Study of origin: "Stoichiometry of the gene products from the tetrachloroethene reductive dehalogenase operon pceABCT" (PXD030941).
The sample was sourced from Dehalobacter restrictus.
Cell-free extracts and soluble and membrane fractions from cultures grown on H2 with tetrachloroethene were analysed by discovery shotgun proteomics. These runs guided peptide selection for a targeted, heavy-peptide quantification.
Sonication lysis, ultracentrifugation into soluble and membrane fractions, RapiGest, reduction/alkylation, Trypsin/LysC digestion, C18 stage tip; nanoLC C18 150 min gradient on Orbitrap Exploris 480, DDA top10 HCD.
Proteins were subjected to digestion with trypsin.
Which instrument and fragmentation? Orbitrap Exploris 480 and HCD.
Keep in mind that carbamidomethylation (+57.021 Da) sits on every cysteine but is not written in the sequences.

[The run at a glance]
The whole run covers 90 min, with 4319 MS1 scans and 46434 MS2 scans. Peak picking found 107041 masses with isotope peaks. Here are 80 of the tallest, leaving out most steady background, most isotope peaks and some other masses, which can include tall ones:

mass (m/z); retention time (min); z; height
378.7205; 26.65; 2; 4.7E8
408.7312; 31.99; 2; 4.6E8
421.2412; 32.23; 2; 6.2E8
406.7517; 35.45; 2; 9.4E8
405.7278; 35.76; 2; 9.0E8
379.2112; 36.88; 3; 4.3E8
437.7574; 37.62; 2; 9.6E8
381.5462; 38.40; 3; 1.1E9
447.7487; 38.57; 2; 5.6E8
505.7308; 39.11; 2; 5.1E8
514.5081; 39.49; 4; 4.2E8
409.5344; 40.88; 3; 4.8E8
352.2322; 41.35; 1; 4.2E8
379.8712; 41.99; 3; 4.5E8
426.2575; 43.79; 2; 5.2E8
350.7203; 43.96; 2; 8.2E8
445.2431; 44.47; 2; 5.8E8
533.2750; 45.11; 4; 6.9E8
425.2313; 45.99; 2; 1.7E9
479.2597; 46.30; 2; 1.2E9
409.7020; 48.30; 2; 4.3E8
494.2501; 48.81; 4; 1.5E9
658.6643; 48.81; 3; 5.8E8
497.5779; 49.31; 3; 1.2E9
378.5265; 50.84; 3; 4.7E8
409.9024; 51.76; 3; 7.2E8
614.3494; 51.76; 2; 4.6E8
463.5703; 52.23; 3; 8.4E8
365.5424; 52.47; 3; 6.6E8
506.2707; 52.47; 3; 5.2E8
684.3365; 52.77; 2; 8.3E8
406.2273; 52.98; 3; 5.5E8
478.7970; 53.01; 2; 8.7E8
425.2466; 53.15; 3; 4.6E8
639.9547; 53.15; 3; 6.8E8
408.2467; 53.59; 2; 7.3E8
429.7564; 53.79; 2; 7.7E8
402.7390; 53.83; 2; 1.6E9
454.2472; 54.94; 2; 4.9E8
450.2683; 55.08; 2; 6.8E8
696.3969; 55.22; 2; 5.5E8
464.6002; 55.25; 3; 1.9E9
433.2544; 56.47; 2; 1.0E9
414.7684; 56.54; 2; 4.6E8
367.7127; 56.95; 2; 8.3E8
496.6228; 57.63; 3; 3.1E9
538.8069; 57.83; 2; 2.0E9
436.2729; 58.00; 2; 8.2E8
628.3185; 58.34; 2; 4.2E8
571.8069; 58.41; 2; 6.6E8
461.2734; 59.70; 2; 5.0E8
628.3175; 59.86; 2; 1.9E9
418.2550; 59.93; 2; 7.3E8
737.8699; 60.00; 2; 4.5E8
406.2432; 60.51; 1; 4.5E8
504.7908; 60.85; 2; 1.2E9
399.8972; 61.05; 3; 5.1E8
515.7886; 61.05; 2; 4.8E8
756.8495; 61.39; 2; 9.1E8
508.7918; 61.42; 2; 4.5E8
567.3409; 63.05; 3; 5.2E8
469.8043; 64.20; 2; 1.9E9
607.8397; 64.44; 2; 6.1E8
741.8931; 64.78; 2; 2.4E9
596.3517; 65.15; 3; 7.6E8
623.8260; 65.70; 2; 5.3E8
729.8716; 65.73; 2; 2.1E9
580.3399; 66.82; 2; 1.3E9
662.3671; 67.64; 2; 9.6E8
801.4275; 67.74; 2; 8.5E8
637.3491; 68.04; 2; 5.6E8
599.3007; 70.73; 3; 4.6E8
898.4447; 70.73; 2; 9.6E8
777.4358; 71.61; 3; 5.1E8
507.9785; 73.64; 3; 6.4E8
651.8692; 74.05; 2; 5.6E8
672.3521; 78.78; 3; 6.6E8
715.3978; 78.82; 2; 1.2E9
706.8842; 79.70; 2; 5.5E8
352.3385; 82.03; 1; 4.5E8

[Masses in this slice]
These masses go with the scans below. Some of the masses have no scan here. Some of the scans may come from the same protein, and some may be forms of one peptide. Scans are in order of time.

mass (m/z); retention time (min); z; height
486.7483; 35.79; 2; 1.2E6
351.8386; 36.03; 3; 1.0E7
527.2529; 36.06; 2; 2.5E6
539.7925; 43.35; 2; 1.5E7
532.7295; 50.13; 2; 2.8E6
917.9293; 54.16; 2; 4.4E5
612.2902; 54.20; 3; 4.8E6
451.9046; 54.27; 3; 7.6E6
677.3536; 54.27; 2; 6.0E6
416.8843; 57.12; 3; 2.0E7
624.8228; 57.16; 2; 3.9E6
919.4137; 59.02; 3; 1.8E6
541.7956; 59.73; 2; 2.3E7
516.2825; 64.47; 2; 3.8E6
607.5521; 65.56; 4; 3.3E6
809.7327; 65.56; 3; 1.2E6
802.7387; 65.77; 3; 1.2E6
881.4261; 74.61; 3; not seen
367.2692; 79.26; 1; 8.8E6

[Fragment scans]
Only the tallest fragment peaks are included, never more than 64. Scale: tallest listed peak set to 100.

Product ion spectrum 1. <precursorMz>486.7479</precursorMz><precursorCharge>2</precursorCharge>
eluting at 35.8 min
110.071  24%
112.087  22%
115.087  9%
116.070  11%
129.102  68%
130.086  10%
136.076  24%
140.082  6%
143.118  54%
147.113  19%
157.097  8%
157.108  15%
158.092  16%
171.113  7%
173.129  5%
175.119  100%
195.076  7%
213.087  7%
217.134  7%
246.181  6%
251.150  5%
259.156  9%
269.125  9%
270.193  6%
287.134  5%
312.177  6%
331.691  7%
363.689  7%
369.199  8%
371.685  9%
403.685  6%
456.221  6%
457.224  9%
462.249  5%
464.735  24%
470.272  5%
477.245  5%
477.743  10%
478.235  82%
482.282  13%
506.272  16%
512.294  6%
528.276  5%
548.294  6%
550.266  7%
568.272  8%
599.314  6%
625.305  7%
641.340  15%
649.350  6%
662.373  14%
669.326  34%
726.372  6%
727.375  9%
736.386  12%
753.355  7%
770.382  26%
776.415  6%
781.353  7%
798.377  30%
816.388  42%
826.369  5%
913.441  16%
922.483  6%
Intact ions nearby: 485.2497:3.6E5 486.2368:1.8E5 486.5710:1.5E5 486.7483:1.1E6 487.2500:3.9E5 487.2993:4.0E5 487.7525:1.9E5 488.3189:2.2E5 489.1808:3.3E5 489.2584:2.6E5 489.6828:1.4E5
Interpreted peaks:
112.087,Imm-R-NH3
136.076,Imm-Y
157.108,y1-H2O
158.092,y1-NH3
175.119,y1
287.134,y2-NH3
477.743,precursor-H2O 2+
478.235,precursor-NH3 2+
506.272,b4
550.266,y4-H2O
568.272,y4
770.382,a6
781.353,b6-NH3
798.377,b6
816.388,y6
First choice: RFTTYER - 99%

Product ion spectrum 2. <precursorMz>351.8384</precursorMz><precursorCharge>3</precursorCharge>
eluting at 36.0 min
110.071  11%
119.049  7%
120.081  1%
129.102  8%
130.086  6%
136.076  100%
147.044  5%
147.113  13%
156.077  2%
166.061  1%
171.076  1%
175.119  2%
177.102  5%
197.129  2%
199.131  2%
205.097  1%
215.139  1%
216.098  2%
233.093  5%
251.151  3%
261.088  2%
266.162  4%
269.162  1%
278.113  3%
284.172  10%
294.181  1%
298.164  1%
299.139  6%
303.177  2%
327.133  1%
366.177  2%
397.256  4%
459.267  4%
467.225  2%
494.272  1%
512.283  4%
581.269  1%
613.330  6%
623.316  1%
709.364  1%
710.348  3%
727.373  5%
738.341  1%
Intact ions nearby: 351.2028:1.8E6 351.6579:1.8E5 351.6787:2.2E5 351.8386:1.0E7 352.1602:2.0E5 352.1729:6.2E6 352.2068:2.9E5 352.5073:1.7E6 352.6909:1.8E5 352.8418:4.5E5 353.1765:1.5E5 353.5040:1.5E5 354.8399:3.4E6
Interpreted peaks:
110.071,Imm-H
129.102,y1-H2O
130.086,y1-NH3
136.076,Imm-Y
147.113,y1
199.131,y3 2+
216.098,int. NT
251.151,int. IH
266.162,y2-H2O
278.113,int. YN
284.172,y2
298.164,y5-H2O 2+
299.139,a2
327.133,b2
366.177,int. DIH
397.256,y3
467.225,int. TDIH
494.272,y4-H2O
512.283,y4
613.330,y5
709.364,y6-H2O
710.348,y6-NH3
727.373,y6
First choice: YYNTDIHK - 99%

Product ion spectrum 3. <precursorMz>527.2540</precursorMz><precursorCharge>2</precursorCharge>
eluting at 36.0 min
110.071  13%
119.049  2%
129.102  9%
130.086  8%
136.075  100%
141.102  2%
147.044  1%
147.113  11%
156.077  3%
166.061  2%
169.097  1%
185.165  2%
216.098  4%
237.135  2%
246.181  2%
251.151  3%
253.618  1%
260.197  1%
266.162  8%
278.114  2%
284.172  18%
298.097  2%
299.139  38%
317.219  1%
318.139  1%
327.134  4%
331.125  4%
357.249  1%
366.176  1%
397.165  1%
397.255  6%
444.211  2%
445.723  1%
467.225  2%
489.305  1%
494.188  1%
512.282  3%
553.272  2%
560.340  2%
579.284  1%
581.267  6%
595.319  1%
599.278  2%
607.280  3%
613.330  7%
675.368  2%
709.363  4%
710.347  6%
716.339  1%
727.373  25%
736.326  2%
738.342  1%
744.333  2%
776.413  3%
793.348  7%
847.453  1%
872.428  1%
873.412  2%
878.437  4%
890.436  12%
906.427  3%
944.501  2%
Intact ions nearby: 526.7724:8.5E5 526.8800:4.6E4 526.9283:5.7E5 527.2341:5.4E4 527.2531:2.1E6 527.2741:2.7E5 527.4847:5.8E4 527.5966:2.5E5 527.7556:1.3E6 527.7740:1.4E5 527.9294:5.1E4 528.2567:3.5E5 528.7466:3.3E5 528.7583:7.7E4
Same neutral mass as scan 2, in a different charge state and at about the same time. Shared peaks include that scan's b2, y1, y2, y3, y4, y5 and y6.
Interpreted peaks:
110.071,Imm-H
129.102,y1-H2O
130.086,y1-NH3
136.075,Imm-Y
147.113,y1
216.098,int. NT
251.151,int. IH
266.162,y2-H2O
278.114,int. YN
284.172,y2
299.139,a2
327.134,b2
331.125,int. NTD
366.176,int. DIH
397.255,y3
444.211,int. NTDI
445.723,y7 2+
467.225,int. TDIH
494.188,int. YNTD
512.282,y4
595.319,y5-H2O
613.330,y5
709.363,y6-H2O
710.347,y6-NH3
727.373,y6
872.428,y7-H2O
873.412,y7-NH3
890.436,y7
First choice: YYNTDIHK - 99%
Likely co-fragmented peptide: RTEGYEGLK, 2+, precursor 526.77. Ions: y2 260.197, y3 317.219, b5 607.280, b6 736.326, b7 793.348, b8 906.427

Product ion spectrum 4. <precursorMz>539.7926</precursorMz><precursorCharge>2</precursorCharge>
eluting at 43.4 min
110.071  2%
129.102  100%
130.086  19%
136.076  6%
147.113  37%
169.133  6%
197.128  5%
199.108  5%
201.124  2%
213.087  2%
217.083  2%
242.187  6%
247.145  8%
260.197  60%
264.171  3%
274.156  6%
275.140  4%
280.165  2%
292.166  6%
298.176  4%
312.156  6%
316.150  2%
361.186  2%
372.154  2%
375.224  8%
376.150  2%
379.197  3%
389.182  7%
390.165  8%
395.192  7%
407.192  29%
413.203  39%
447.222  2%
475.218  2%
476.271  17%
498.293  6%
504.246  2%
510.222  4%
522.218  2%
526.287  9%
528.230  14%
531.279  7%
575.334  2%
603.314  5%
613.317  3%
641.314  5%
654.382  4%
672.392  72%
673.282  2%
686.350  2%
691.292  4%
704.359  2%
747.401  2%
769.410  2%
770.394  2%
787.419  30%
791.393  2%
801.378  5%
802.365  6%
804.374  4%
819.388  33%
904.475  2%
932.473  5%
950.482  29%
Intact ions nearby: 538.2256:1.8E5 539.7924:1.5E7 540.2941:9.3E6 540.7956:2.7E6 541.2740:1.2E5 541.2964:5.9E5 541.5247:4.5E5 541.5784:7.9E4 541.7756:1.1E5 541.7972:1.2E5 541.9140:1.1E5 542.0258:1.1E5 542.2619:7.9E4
Interpreted peaks:
129.102,y1-H2O
130.086,y1-NH3
136.076,Imm-Y
147.113,y1
169.133,int. PV-CO
197.128,int. PV
201.124,int. VT
213.087,int. DP
217.083,int. TD
242.187,y2-H2O
260.197,y2
264.171,a2
274.156,b2-H2O
275.140,b2-NH3
280.165,int. PVT-H2O
292.166,b2
298.176,int. PVT
312.156,int. DPV
316.150,int. VTD
375.224,y3
376.150,int. YDP
379.197,a3
389.182,b3-H2O
390.165,b3-NH3
407.192,b3
413.203,int. DPVT
475.218,int. YDPV
476.271,y4
504.246,b4
526.287,int. PVTDI
531.279,precursor-NH3 2+
575.334,y5
603.314,b5
654.382,y6-H2O
672.392,y6
686.350,b6-H2O
704.359,b6
769.410,y7-H2O
770.394,y7-NH3
787.419,y7
791.393,a7
801.378,b7-H2O
802.365,b7-NH3
819.388,b7
904.475,a8
932.473,b8
950.482,y8
First choice: KYDPVTDIK - 99%

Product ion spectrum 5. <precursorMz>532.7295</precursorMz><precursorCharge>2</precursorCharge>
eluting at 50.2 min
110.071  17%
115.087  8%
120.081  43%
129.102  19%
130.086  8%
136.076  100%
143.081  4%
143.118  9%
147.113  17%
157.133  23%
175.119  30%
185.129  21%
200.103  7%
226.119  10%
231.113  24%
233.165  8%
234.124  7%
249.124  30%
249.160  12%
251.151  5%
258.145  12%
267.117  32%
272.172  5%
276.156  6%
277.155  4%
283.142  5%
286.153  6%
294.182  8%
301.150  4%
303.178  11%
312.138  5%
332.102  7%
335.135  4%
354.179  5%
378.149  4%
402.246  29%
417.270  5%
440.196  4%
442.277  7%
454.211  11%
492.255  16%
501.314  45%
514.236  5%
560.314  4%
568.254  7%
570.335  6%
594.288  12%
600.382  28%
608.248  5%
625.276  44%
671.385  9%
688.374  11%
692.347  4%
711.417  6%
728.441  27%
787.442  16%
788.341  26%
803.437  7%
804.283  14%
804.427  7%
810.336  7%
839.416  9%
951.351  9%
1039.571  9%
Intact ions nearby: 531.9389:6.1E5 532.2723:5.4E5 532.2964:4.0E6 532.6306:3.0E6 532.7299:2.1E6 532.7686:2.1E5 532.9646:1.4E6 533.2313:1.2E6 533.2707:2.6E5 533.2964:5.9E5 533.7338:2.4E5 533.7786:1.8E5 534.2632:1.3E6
Interpreted peaks:
120.081,Imm-F
129.102,y1-H2O
130.086,y1-NH3
136.076,Imm-Y
147.113,y1
249.124,a2
277.155,y2-NH3
294.182,y2
332.102,int. GNC
335.135,int. YGN
454.211,y3
568.254,y4
608.248,y5-NH3
625.276,y5
788.341,y6
First choice: EFYGNCFK - 99%

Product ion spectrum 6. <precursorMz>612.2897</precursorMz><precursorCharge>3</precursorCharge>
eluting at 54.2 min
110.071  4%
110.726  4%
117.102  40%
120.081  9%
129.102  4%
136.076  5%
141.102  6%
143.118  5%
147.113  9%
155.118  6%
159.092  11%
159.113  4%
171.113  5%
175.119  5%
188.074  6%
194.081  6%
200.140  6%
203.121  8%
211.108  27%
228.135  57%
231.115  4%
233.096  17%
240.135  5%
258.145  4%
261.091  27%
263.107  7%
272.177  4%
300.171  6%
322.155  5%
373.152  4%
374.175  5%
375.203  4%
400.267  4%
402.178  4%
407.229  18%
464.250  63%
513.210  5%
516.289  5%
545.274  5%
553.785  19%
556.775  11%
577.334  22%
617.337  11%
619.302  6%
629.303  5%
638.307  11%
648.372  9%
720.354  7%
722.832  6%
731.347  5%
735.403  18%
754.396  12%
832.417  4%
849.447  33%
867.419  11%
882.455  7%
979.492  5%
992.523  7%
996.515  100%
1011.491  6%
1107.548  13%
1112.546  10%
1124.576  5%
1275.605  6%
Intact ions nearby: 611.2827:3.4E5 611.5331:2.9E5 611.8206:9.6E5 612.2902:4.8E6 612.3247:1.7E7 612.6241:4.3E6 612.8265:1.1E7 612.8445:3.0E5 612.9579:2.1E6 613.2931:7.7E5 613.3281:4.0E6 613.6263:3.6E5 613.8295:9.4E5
Interpreted peaks:
110.071,Imm-H
136.076,Imm-Y
159.092,Imm-W
175.119,y1
233.096,a2
261.091,b2
374.175,b3
516.289,y4
556.775,y9 2+
617.337,y5
629.303,y10-H2O 2+
638.307,y10 2+
722.832,y11-NH3 2+
731.347,y11 2+
754.396,y6
882.455,y7
1011.491,y8
1112.546,y9
1275.605,y10
First choice: MELWYTEQHTQNVR - 99%
Likely co-fragmented peptide: VQFNSAIGPYK, 2+, precursor 612.32. Ions: y1 147.113, b2 228.135, b3 375.203, y3 407.229, y4 464.250, y5 577.334, y6 648.372, y7 735.403, y8 849.447, y9 996.515, y10 1124.576

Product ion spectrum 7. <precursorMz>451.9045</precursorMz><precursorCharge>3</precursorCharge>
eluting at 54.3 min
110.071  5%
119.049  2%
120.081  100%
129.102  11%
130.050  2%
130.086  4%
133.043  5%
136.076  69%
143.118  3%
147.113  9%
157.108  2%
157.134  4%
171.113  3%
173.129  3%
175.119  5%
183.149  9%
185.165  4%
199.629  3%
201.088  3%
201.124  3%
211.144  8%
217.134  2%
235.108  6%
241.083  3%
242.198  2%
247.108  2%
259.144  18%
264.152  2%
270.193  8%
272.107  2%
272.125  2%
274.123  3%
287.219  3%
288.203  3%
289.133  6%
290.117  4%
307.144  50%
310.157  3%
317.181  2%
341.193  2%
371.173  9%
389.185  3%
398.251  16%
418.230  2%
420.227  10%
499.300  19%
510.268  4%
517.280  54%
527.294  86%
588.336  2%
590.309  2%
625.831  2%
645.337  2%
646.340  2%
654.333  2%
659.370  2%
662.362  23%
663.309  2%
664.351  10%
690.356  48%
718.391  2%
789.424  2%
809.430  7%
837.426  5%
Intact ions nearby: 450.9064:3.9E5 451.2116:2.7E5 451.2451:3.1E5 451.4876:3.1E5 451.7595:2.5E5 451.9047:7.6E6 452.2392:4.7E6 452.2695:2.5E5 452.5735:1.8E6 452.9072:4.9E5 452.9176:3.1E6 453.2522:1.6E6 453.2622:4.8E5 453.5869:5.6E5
Interpreted peaks:
120.081,Imm-F
129.102,y1-H2O
130.086,y1-NH3
133.043,Imm-C(cam)
136.076,Imm-Y
147.113,y1
183.149,int. PI-CO
199.629,b3 2+
211.144,int. PI
242.198,a2
259.144,y4 2+
264.152,b4 2+
270.193,b2
274.123,int. IC
289.133,y2-H2O
290.117,y2-NH3
307.144,y2
371.173,int. PIC
398.251,b3
420.227,y3
499.300,a4
510.268,b4-NH3
517.280,y4
527.294,b4
662.362,a5
664.351,y5
690.356,b5
809.430,a6
837.426,b6
First choice: RIQEYFPICK - 99%

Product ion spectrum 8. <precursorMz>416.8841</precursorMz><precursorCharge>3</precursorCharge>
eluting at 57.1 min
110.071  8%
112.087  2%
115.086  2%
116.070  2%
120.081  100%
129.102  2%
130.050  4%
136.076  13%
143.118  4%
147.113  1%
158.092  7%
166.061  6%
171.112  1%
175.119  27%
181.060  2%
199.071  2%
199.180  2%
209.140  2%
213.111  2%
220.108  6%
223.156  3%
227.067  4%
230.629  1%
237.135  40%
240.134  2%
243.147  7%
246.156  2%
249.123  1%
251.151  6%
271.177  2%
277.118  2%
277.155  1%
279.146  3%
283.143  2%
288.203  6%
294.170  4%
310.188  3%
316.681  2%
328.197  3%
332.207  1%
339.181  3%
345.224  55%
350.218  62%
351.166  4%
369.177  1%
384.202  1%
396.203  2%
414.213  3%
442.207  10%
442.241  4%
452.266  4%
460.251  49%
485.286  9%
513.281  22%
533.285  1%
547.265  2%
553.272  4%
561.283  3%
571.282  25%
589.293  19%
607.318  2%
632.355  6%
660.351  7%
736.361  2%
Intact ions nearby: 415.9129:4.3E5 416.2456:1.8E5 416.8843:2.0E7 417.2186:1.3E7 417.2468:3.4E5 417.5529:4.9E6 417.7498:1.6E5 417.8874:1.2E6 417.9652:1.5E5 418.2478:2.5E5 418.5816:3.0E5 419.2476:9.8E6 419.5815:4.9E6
Interpreted peaks:
110.071,Imm-H
112.087,Imm-R-NH3
120.081,Imm-F
136.076,Imm-Y
143.118,int. GL-CO
158.092,y1-NH3
171.112,int. GL
175.119,y1
209.140,a2
223.156,int. HL-CO
230.629,y4 2+
237.135,b2
249.123,int. FE-CO
251.151,int. HL
271.177,y2-NH3
277.118,int. FE
277.155,int. LY
288.203,y2
328.197,y3-NH3
332.207,b3-H2O
345.224,y3
350.218,b3
414.213,int. HLY
442.241,y4-H2O
460.251,y4
485.286,a4
513.281,b4
561.283,int. HLYF
571.282,y5-H2O
589.293,y5
632.355,a5
660.351,b5
736.361,y6
First choice: VHLYFEDGLR - 99%

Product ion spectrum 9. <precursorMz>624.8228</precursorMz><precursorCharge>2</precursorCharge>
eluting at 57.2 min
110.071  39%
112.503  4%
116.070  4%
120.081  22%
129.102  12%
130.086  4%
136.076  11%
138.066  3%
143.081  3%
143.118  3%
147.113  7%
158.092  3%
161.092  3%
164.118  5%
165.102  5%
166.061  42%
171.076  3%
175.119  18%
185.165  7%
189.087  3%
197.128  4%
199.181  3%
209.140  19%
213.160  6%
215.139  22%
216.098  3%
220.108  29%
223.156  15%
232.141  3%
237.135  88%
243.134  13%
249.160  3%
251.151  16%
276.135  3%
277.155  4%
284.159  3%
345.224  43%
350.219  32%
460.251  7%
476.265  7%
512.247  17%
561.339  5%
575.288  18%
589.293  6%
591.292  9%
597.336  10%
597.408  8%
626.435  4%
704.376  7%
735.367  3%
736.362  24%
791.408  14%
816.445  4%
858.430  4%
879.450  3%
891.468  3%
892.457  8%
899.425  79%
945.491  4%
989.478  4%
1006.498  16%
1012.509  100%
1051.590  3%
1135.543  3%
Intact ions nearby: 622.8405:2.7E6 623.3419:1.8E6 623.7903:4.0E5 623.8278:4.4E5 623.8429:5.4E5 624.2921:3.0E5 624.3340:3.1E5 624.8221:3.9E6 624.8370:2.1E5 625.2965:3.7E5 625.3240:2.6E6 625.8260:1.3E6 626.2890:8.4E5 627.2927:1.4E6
Same neutral mass as scan 8, in a different charge state and at about the same time. The peaks in common include that scan's b2, b3, y1, y3, y4, y5 and y6.
Interpreted peaks:
110.071,Imm-H
120.081,Imm-F
136.076,Imm-Y
158.092,y1-NH3
175.119,y1
209.140,a2
223.156,int. HL-CO
237.135,b2
249.160,int. LY-CO
251.151,int. HL
277.155,int. LY
345.224,y3
350.219,b3
460.251,y4
575.288,y9 2+
589.293,y5
736.362,y6
899.425,y7
1012.509,y8
First choice: VHLYFEDGLR - 99%
Likely co-fragmented peptide: LENTSLDMLGR, 2+, precursor 624.82. Ions: y2 232.141, b2 243.134, y4 476.265, y5 591.292, y6 704.376, y7 791.408, y8 892.457, y9 1006.498, y10 1135.543

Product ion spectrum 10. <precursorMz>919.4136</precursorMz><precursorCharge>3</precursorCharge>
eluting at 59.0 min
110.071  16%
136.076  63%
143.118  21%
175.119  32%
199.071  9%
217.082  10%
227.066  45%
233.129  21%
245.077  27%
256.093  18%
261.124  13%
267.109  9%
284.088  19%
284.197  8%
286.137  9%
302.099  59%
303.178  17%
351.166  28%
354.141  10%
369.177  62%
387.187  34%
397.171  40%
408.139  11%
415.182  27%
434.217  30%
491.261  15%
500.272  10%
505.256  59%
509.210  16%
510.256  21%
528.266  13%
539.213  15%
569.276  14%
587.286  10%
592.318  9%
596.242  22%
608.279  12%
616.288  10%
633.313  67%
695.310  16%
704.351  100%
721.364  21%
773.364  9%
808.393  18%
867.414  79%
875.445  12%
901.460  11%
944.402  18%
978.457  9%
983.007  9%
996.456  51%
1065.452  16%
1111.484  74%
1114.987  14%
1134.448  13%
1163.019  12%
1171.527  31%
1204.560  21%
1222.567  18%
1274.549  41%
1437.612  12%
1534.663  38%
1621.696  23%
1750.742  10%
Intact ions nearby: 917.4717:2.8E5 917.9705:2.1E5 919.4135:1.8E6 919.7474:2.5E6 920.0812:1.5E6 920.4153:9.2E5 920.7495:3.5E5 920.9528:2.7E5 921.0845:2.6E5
Interpreted peaks:
110.071,Imm-H
136.076,Imm-Y
175.119,y1
217.082,a2
227.066,b2-H2O
233.129,int. PY-CO
245.077,b2
261.124,int. PY
267.109,int. HE
284.088,b3-H2O
284.197,int. GIL
286.137,int. DGI
302.099,b3
303.178,y2
354.141,int. HES
387.187,a4
397.171,b4-H2O
408.139,int. YDE
415.182,b4
434.217,y3
500.272,a5
505.256,y4
509.210,int. NQHE
510.256,b5-H2O
528.266,b5
539.213,int. PYYD
616.288,y5-NH3
633.313,y5
704.351,y6
867.414,y7
944.402,y15 2+
996.456,y8
1065.452,y17 2+
1111.484,y9
1114.987,y18 2+
1163.019,y19-NH3 2+
1171.527,y19 2+
1204.560,b11-H2O
1222.567,b11
1274.549,y10
1437.612,y11
1534.663,y12
1621.696,y13
1750.742,y14
First choice: EDGILVNQHESPYYDEYAQAMQR - 99%

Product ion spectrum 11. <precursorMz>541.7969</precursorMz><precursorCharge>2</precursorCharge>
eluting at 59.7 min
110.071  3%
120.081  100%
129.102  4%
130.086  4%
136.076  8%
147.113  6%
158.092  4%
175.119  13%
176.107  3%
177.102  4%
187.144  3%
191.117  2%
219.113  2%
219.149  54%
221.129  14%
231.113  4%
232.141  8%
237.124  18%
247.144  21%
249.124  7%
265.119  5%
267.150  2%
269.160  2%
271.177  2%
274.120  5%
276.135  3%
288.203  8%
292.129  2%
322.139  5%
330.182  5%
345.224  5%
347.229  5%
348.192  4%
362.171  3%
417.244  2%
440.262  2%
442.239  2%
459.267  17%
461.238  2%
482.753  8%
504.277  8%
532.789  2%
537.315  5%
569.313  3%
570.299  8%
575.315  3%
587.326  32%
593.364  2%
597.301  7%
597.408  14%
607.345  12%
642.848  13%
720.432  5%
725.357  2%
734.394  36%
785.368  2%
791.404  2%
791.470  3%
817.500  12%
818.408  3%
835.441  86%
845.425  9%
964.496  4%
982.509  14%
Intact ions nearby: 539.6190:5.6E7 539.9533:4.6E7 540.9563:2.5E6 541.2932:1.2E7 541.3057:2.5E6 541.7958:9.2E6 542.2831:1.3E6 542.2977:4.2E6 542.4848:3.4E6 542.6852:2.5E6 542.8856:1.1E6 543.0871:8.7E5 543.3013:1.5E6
Interpreted peaks:
120.081,Imm-F
158.092,y1-NH3
175.119,y1
219.149,a2
221.129,int. FT-CO
231.113,int. FT-H2O
232.141,y2
247.144,b2
249.124,int. FT
276.135,int. FQ
330.182,b3-H2O
345.224,y3
348.192,b3
442.239,y4-NH3
459.267,y4
482.753,y8-H2O 2+
570.299,y5-NH3
587.326,y5
734.394,y6
818.408,y7-NH3
835.441,y7
964.496,y8-H2O
982.509,y8
First choice: VFTFQNLGR at M+1 - 90%

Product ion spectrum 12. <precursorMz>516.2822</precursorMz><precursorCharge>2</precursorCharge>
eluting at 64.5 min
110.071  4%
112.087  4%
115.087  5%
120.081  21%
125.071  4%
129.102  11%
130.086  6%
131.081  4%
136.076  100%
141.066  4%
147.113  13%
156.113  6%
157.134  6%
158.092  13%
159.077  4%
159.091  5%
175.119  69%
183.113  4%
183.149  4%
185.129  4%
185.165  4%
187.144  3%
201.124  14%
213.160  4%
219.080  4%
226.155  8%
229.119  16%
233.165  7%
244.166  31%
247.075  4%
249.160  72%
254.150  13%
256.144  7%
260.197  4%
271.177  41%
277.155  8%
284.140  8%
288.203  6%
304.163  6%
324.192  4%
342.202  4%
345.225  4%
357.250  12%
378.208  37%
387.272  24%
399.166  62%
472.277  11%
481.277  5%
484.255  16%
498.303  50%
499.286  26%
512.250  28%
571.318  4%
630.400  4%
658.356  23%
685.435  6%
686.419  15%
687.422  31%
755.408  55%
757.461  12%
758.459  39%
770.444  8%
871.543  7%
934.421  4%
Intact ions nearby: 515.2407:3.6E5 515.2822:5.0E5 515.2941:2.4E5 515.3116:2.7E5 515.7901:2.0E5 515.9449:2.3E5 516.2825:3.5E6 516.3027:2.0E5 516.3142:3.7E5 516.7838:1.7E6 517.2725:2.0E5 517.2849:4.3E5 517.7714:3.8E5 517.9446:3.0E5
Interpreted peaks:
129.102,y1-H2O
130.086,y1-NH3
136.076,Imm-Y
147.113,y1
159.091,Imm-W
226.155,y2-H2O
244.166,y2
249.160,a2
277.155,b2
357.250,y3
378.208,y6 2+
399.166,int. PWD
472.277,y4
512.250,int. LPWD
658.356,y5
755.408,y6
First choice: YLPWDLPK - 99%

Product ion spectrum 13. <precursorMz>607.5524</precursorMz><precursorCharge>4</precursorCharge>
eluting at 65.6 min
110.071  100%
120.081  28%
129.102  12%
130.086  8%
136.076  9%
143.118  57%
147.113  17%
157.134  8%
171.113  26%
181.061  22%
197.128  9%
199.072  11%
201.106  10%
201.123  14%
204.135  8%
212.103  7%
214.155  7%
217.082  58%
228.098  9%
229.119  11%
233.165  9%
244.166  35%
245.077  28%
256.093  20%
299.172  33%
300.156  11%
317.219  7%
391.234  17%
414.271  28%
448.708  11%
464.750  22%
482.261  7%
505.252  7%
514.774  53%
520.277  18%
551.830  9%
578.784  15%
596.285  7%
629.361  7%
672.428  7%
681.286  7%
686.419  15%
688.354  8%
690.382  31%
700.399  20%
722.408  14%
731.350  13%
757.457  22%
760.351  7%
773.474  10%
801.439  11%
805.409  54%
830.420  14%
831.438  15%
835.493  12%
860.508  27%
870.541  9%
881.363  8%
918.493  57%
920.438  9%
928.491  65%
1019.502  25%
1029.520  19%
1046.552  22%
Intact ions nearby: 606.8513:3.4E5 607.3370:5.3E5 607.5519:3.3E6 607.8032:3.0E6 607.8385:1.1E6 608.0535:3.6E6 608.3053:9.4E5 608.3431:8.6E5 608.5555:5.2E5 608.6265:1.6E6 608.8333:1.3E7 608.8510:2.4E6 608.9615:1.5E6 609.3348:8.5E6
Interpreted peaks:
110.071,Imm-H
120.081,Imm-F
129.102,y1-H2O
130.086,y1-NH3
136.076,Imm-Y
147.113,y1
217.082,a2
245.077,b2
317.219,y3
414.271,y4
464.750,y9 2+
629.361,y6
700.399,y7
831.438,y8
928.491,y9
First choice: DEFIYHDMIVHVPMATNPGIK - 90%

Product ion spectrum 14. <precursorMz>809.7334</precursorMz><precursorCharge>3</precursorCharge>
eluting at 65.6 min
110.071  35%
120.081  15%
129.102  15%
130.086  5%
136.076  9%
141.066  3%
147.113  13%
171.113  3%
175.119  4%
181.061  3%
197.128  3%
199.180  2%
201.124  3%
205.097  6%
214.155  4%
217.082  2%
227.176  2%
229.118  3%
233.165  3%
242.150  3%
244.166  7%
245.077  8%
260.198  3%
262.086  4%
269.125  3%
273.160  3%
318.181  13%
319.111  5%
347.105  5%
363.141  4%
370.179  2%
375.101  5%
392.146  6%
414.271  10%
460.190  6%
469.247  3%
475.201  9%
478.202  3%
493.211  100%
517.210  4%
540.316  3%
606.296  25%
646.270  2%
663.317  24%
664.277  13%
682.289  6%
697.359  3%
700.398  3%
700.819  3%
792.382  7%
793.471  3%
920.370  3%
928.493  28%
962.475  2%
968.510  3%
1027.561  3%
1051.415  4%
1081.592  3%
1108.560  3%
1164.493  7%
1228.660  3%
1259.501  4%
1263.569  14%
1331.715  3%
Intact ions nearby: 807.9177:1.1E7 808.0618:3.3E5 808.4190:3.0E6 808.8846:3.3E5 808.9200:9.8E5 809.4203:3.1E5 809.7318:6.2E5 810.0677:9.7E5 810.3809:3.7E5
Same neutral mass as scan 13, in a different charge state and at about the same time. Recurring here: scan 13's b2, y1, y4, y7 and y9.
Interpreted peaks:
110.071,Imm-H
120.081,Imm-F
129.102,y1-H2O
130.086,y1-NH3
136.076,Imm-Y
147.113,y1
217.082,a2
245.077,b2
260.198,y2
269.125,int. NPG
392.146,b3
414.271,y4
517.210,b8-H2O 2+
700.398,y7
700.819,b11 2+
920.370,b7
928.493,y9
1027.561,y10
1051.415,b8
1164.493,b9
1263.569,b10
First choice: DEFIYHDMIVHVPMATNPGIK - 99%

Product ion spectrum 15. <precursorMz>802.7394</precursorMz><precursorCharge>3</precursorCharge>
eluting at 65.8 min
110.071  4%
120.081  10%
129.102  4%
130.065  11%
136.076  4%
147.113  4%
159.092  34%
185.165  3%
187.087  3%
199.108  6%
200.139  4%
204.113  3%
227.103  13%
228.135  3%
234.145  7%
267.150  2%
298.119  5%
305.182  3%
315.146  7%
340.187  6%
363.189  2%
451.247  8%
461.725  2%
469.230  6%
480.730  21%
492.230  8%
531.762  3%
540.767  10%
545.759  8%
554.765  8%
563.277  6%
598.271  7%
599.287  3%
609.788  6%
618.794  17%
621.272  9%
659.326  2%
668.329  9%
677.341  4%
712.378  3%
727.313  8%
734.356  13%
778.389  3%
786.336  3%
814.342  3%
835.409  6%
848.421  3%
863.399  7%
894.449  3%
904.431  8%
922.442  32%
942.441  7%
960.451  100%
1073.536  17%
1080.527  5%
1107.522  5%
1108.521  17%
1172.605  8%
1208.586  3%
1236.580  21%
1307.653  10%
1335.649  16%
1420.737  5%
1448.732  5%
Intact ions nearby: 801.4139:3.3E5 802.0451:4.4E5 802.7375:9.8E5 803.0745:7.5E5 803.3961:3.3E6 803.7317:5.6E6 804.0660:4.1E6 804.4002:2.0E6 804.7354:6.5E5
Interpreted peaks:
110.071,Imm-H
120.081,Imm-F
129.102,y1-H2O
136.076,Imm-Y
147.113,y1
159.092,Imm-W
234.145,y2
305.182,y3
712.378,b6
1073.536,b9
First choice: VYQAHIPTYPSGHWLFGFASK - 90%

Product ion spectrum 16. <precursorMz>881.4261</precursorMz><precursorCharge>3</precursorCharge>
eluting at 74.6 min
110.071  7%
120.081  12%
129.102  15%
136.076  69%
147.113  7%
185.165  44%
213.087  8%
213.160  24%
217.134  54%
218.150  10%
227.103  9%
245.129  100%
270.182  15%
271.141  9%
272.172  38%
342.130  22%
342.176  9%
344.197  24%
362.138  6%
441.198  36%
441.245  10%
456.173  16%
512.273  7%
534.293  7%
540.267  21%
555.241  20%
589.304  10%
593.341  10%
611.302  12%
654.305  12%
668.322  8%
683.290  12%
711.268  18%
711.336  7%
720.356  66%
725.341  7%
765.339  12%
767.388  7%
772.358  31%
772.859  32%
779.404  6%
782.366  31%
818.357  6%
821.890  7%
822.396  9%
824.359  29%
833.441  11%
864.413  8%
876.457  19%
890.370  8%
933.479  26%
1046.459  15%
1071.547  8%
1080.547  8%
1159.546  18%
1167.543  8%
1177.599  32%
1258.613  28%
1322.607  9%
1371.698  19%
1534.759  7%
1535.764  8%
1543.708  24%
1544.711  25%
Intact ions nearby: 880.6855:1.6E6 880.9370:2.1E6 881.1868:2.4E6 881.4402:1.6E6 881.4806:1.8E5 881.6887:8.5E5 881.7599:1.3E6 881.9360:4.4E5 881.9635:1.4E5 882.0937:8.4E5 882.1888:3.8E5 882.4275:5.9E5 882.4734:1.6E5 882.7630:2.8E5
Interpreted peaks:
120.081,Imm-F
136.076,Imm-Y
589.304,y11 2+
593.341,y5
779.404,y7
818.357,b7-NH3
876.457,y8
933.479,y9
1080.547,y10
1177.599,y11
1544.711,b14-H2O
First choice: ENTYDLVIVDSTDPFGPGEGLFTR - 90%
Likely co-fragmented peptide: VLGVTELHMYDIYVPFVPEMDTHIPFEEAK, 4+, precursor 880.69. Ions: y1 147.113, b2 213.160, y2 218.150, b3 270.182, y6 720.356, y7 833.441, y9 1071.547, b11 1258.613, b12 1371.698, b13 1534.759, y13 1543.708

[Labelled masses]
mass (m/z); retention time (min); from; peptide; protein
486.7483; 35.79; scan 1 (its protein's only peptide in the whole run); RFTTYER; nrdR (rests on one peptide)
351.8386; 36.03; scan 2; YYNTDIHK; speE
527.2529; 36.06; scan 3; YYNTDIHK; speE
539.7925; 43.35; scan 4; KYDPVTDIK; speE
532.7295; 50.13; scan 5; EFYGNCFK; speE
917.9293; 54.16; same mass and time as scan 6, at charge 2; MELWYTEQHTQNVR; speE
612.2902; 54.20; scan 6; MELWYTEQHTQNVR; speE
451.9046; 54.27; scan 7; RIQEYFPICK; speE
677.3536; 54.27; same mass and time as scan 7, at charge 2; RIQEYFPICK; speE
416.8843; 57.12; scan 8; VHLYFEDGLR; speE
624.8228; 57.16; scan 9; VHLYFEDGLR; speE
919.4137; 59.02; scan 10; EDGILVNQHESPYYDEYAQAMQR; speE
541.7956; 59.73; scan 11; VFTFQNLGR at M+1; typA
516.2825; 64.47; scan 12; YLPWDLPK; -
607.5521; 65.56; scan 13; DEFIYHDMIVHVPMATNPGIK; speE
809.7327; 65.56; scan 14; DEFIYHDMIVHVPMATNPGIK; speE
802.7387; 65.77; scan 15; VYQAHIPTYPSGHWLFGFASK; speE
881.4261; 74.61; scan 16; ENTYDLVIVDSTDPFGPGEGLFTR; speE
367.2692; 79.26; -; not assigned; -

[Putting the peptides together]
- Scans 2, 3, 4, 5, 6, 7, 8, 9, 10, 13, 14, 15 and 16: 10 peptides of Polyamine aminopropyltransferase (speE, A0A857DGS8). These scans cover residues 1-14, 57-77, 131-140, 146-177, 181-203, 207-246 and 259-266 of its 284 residues.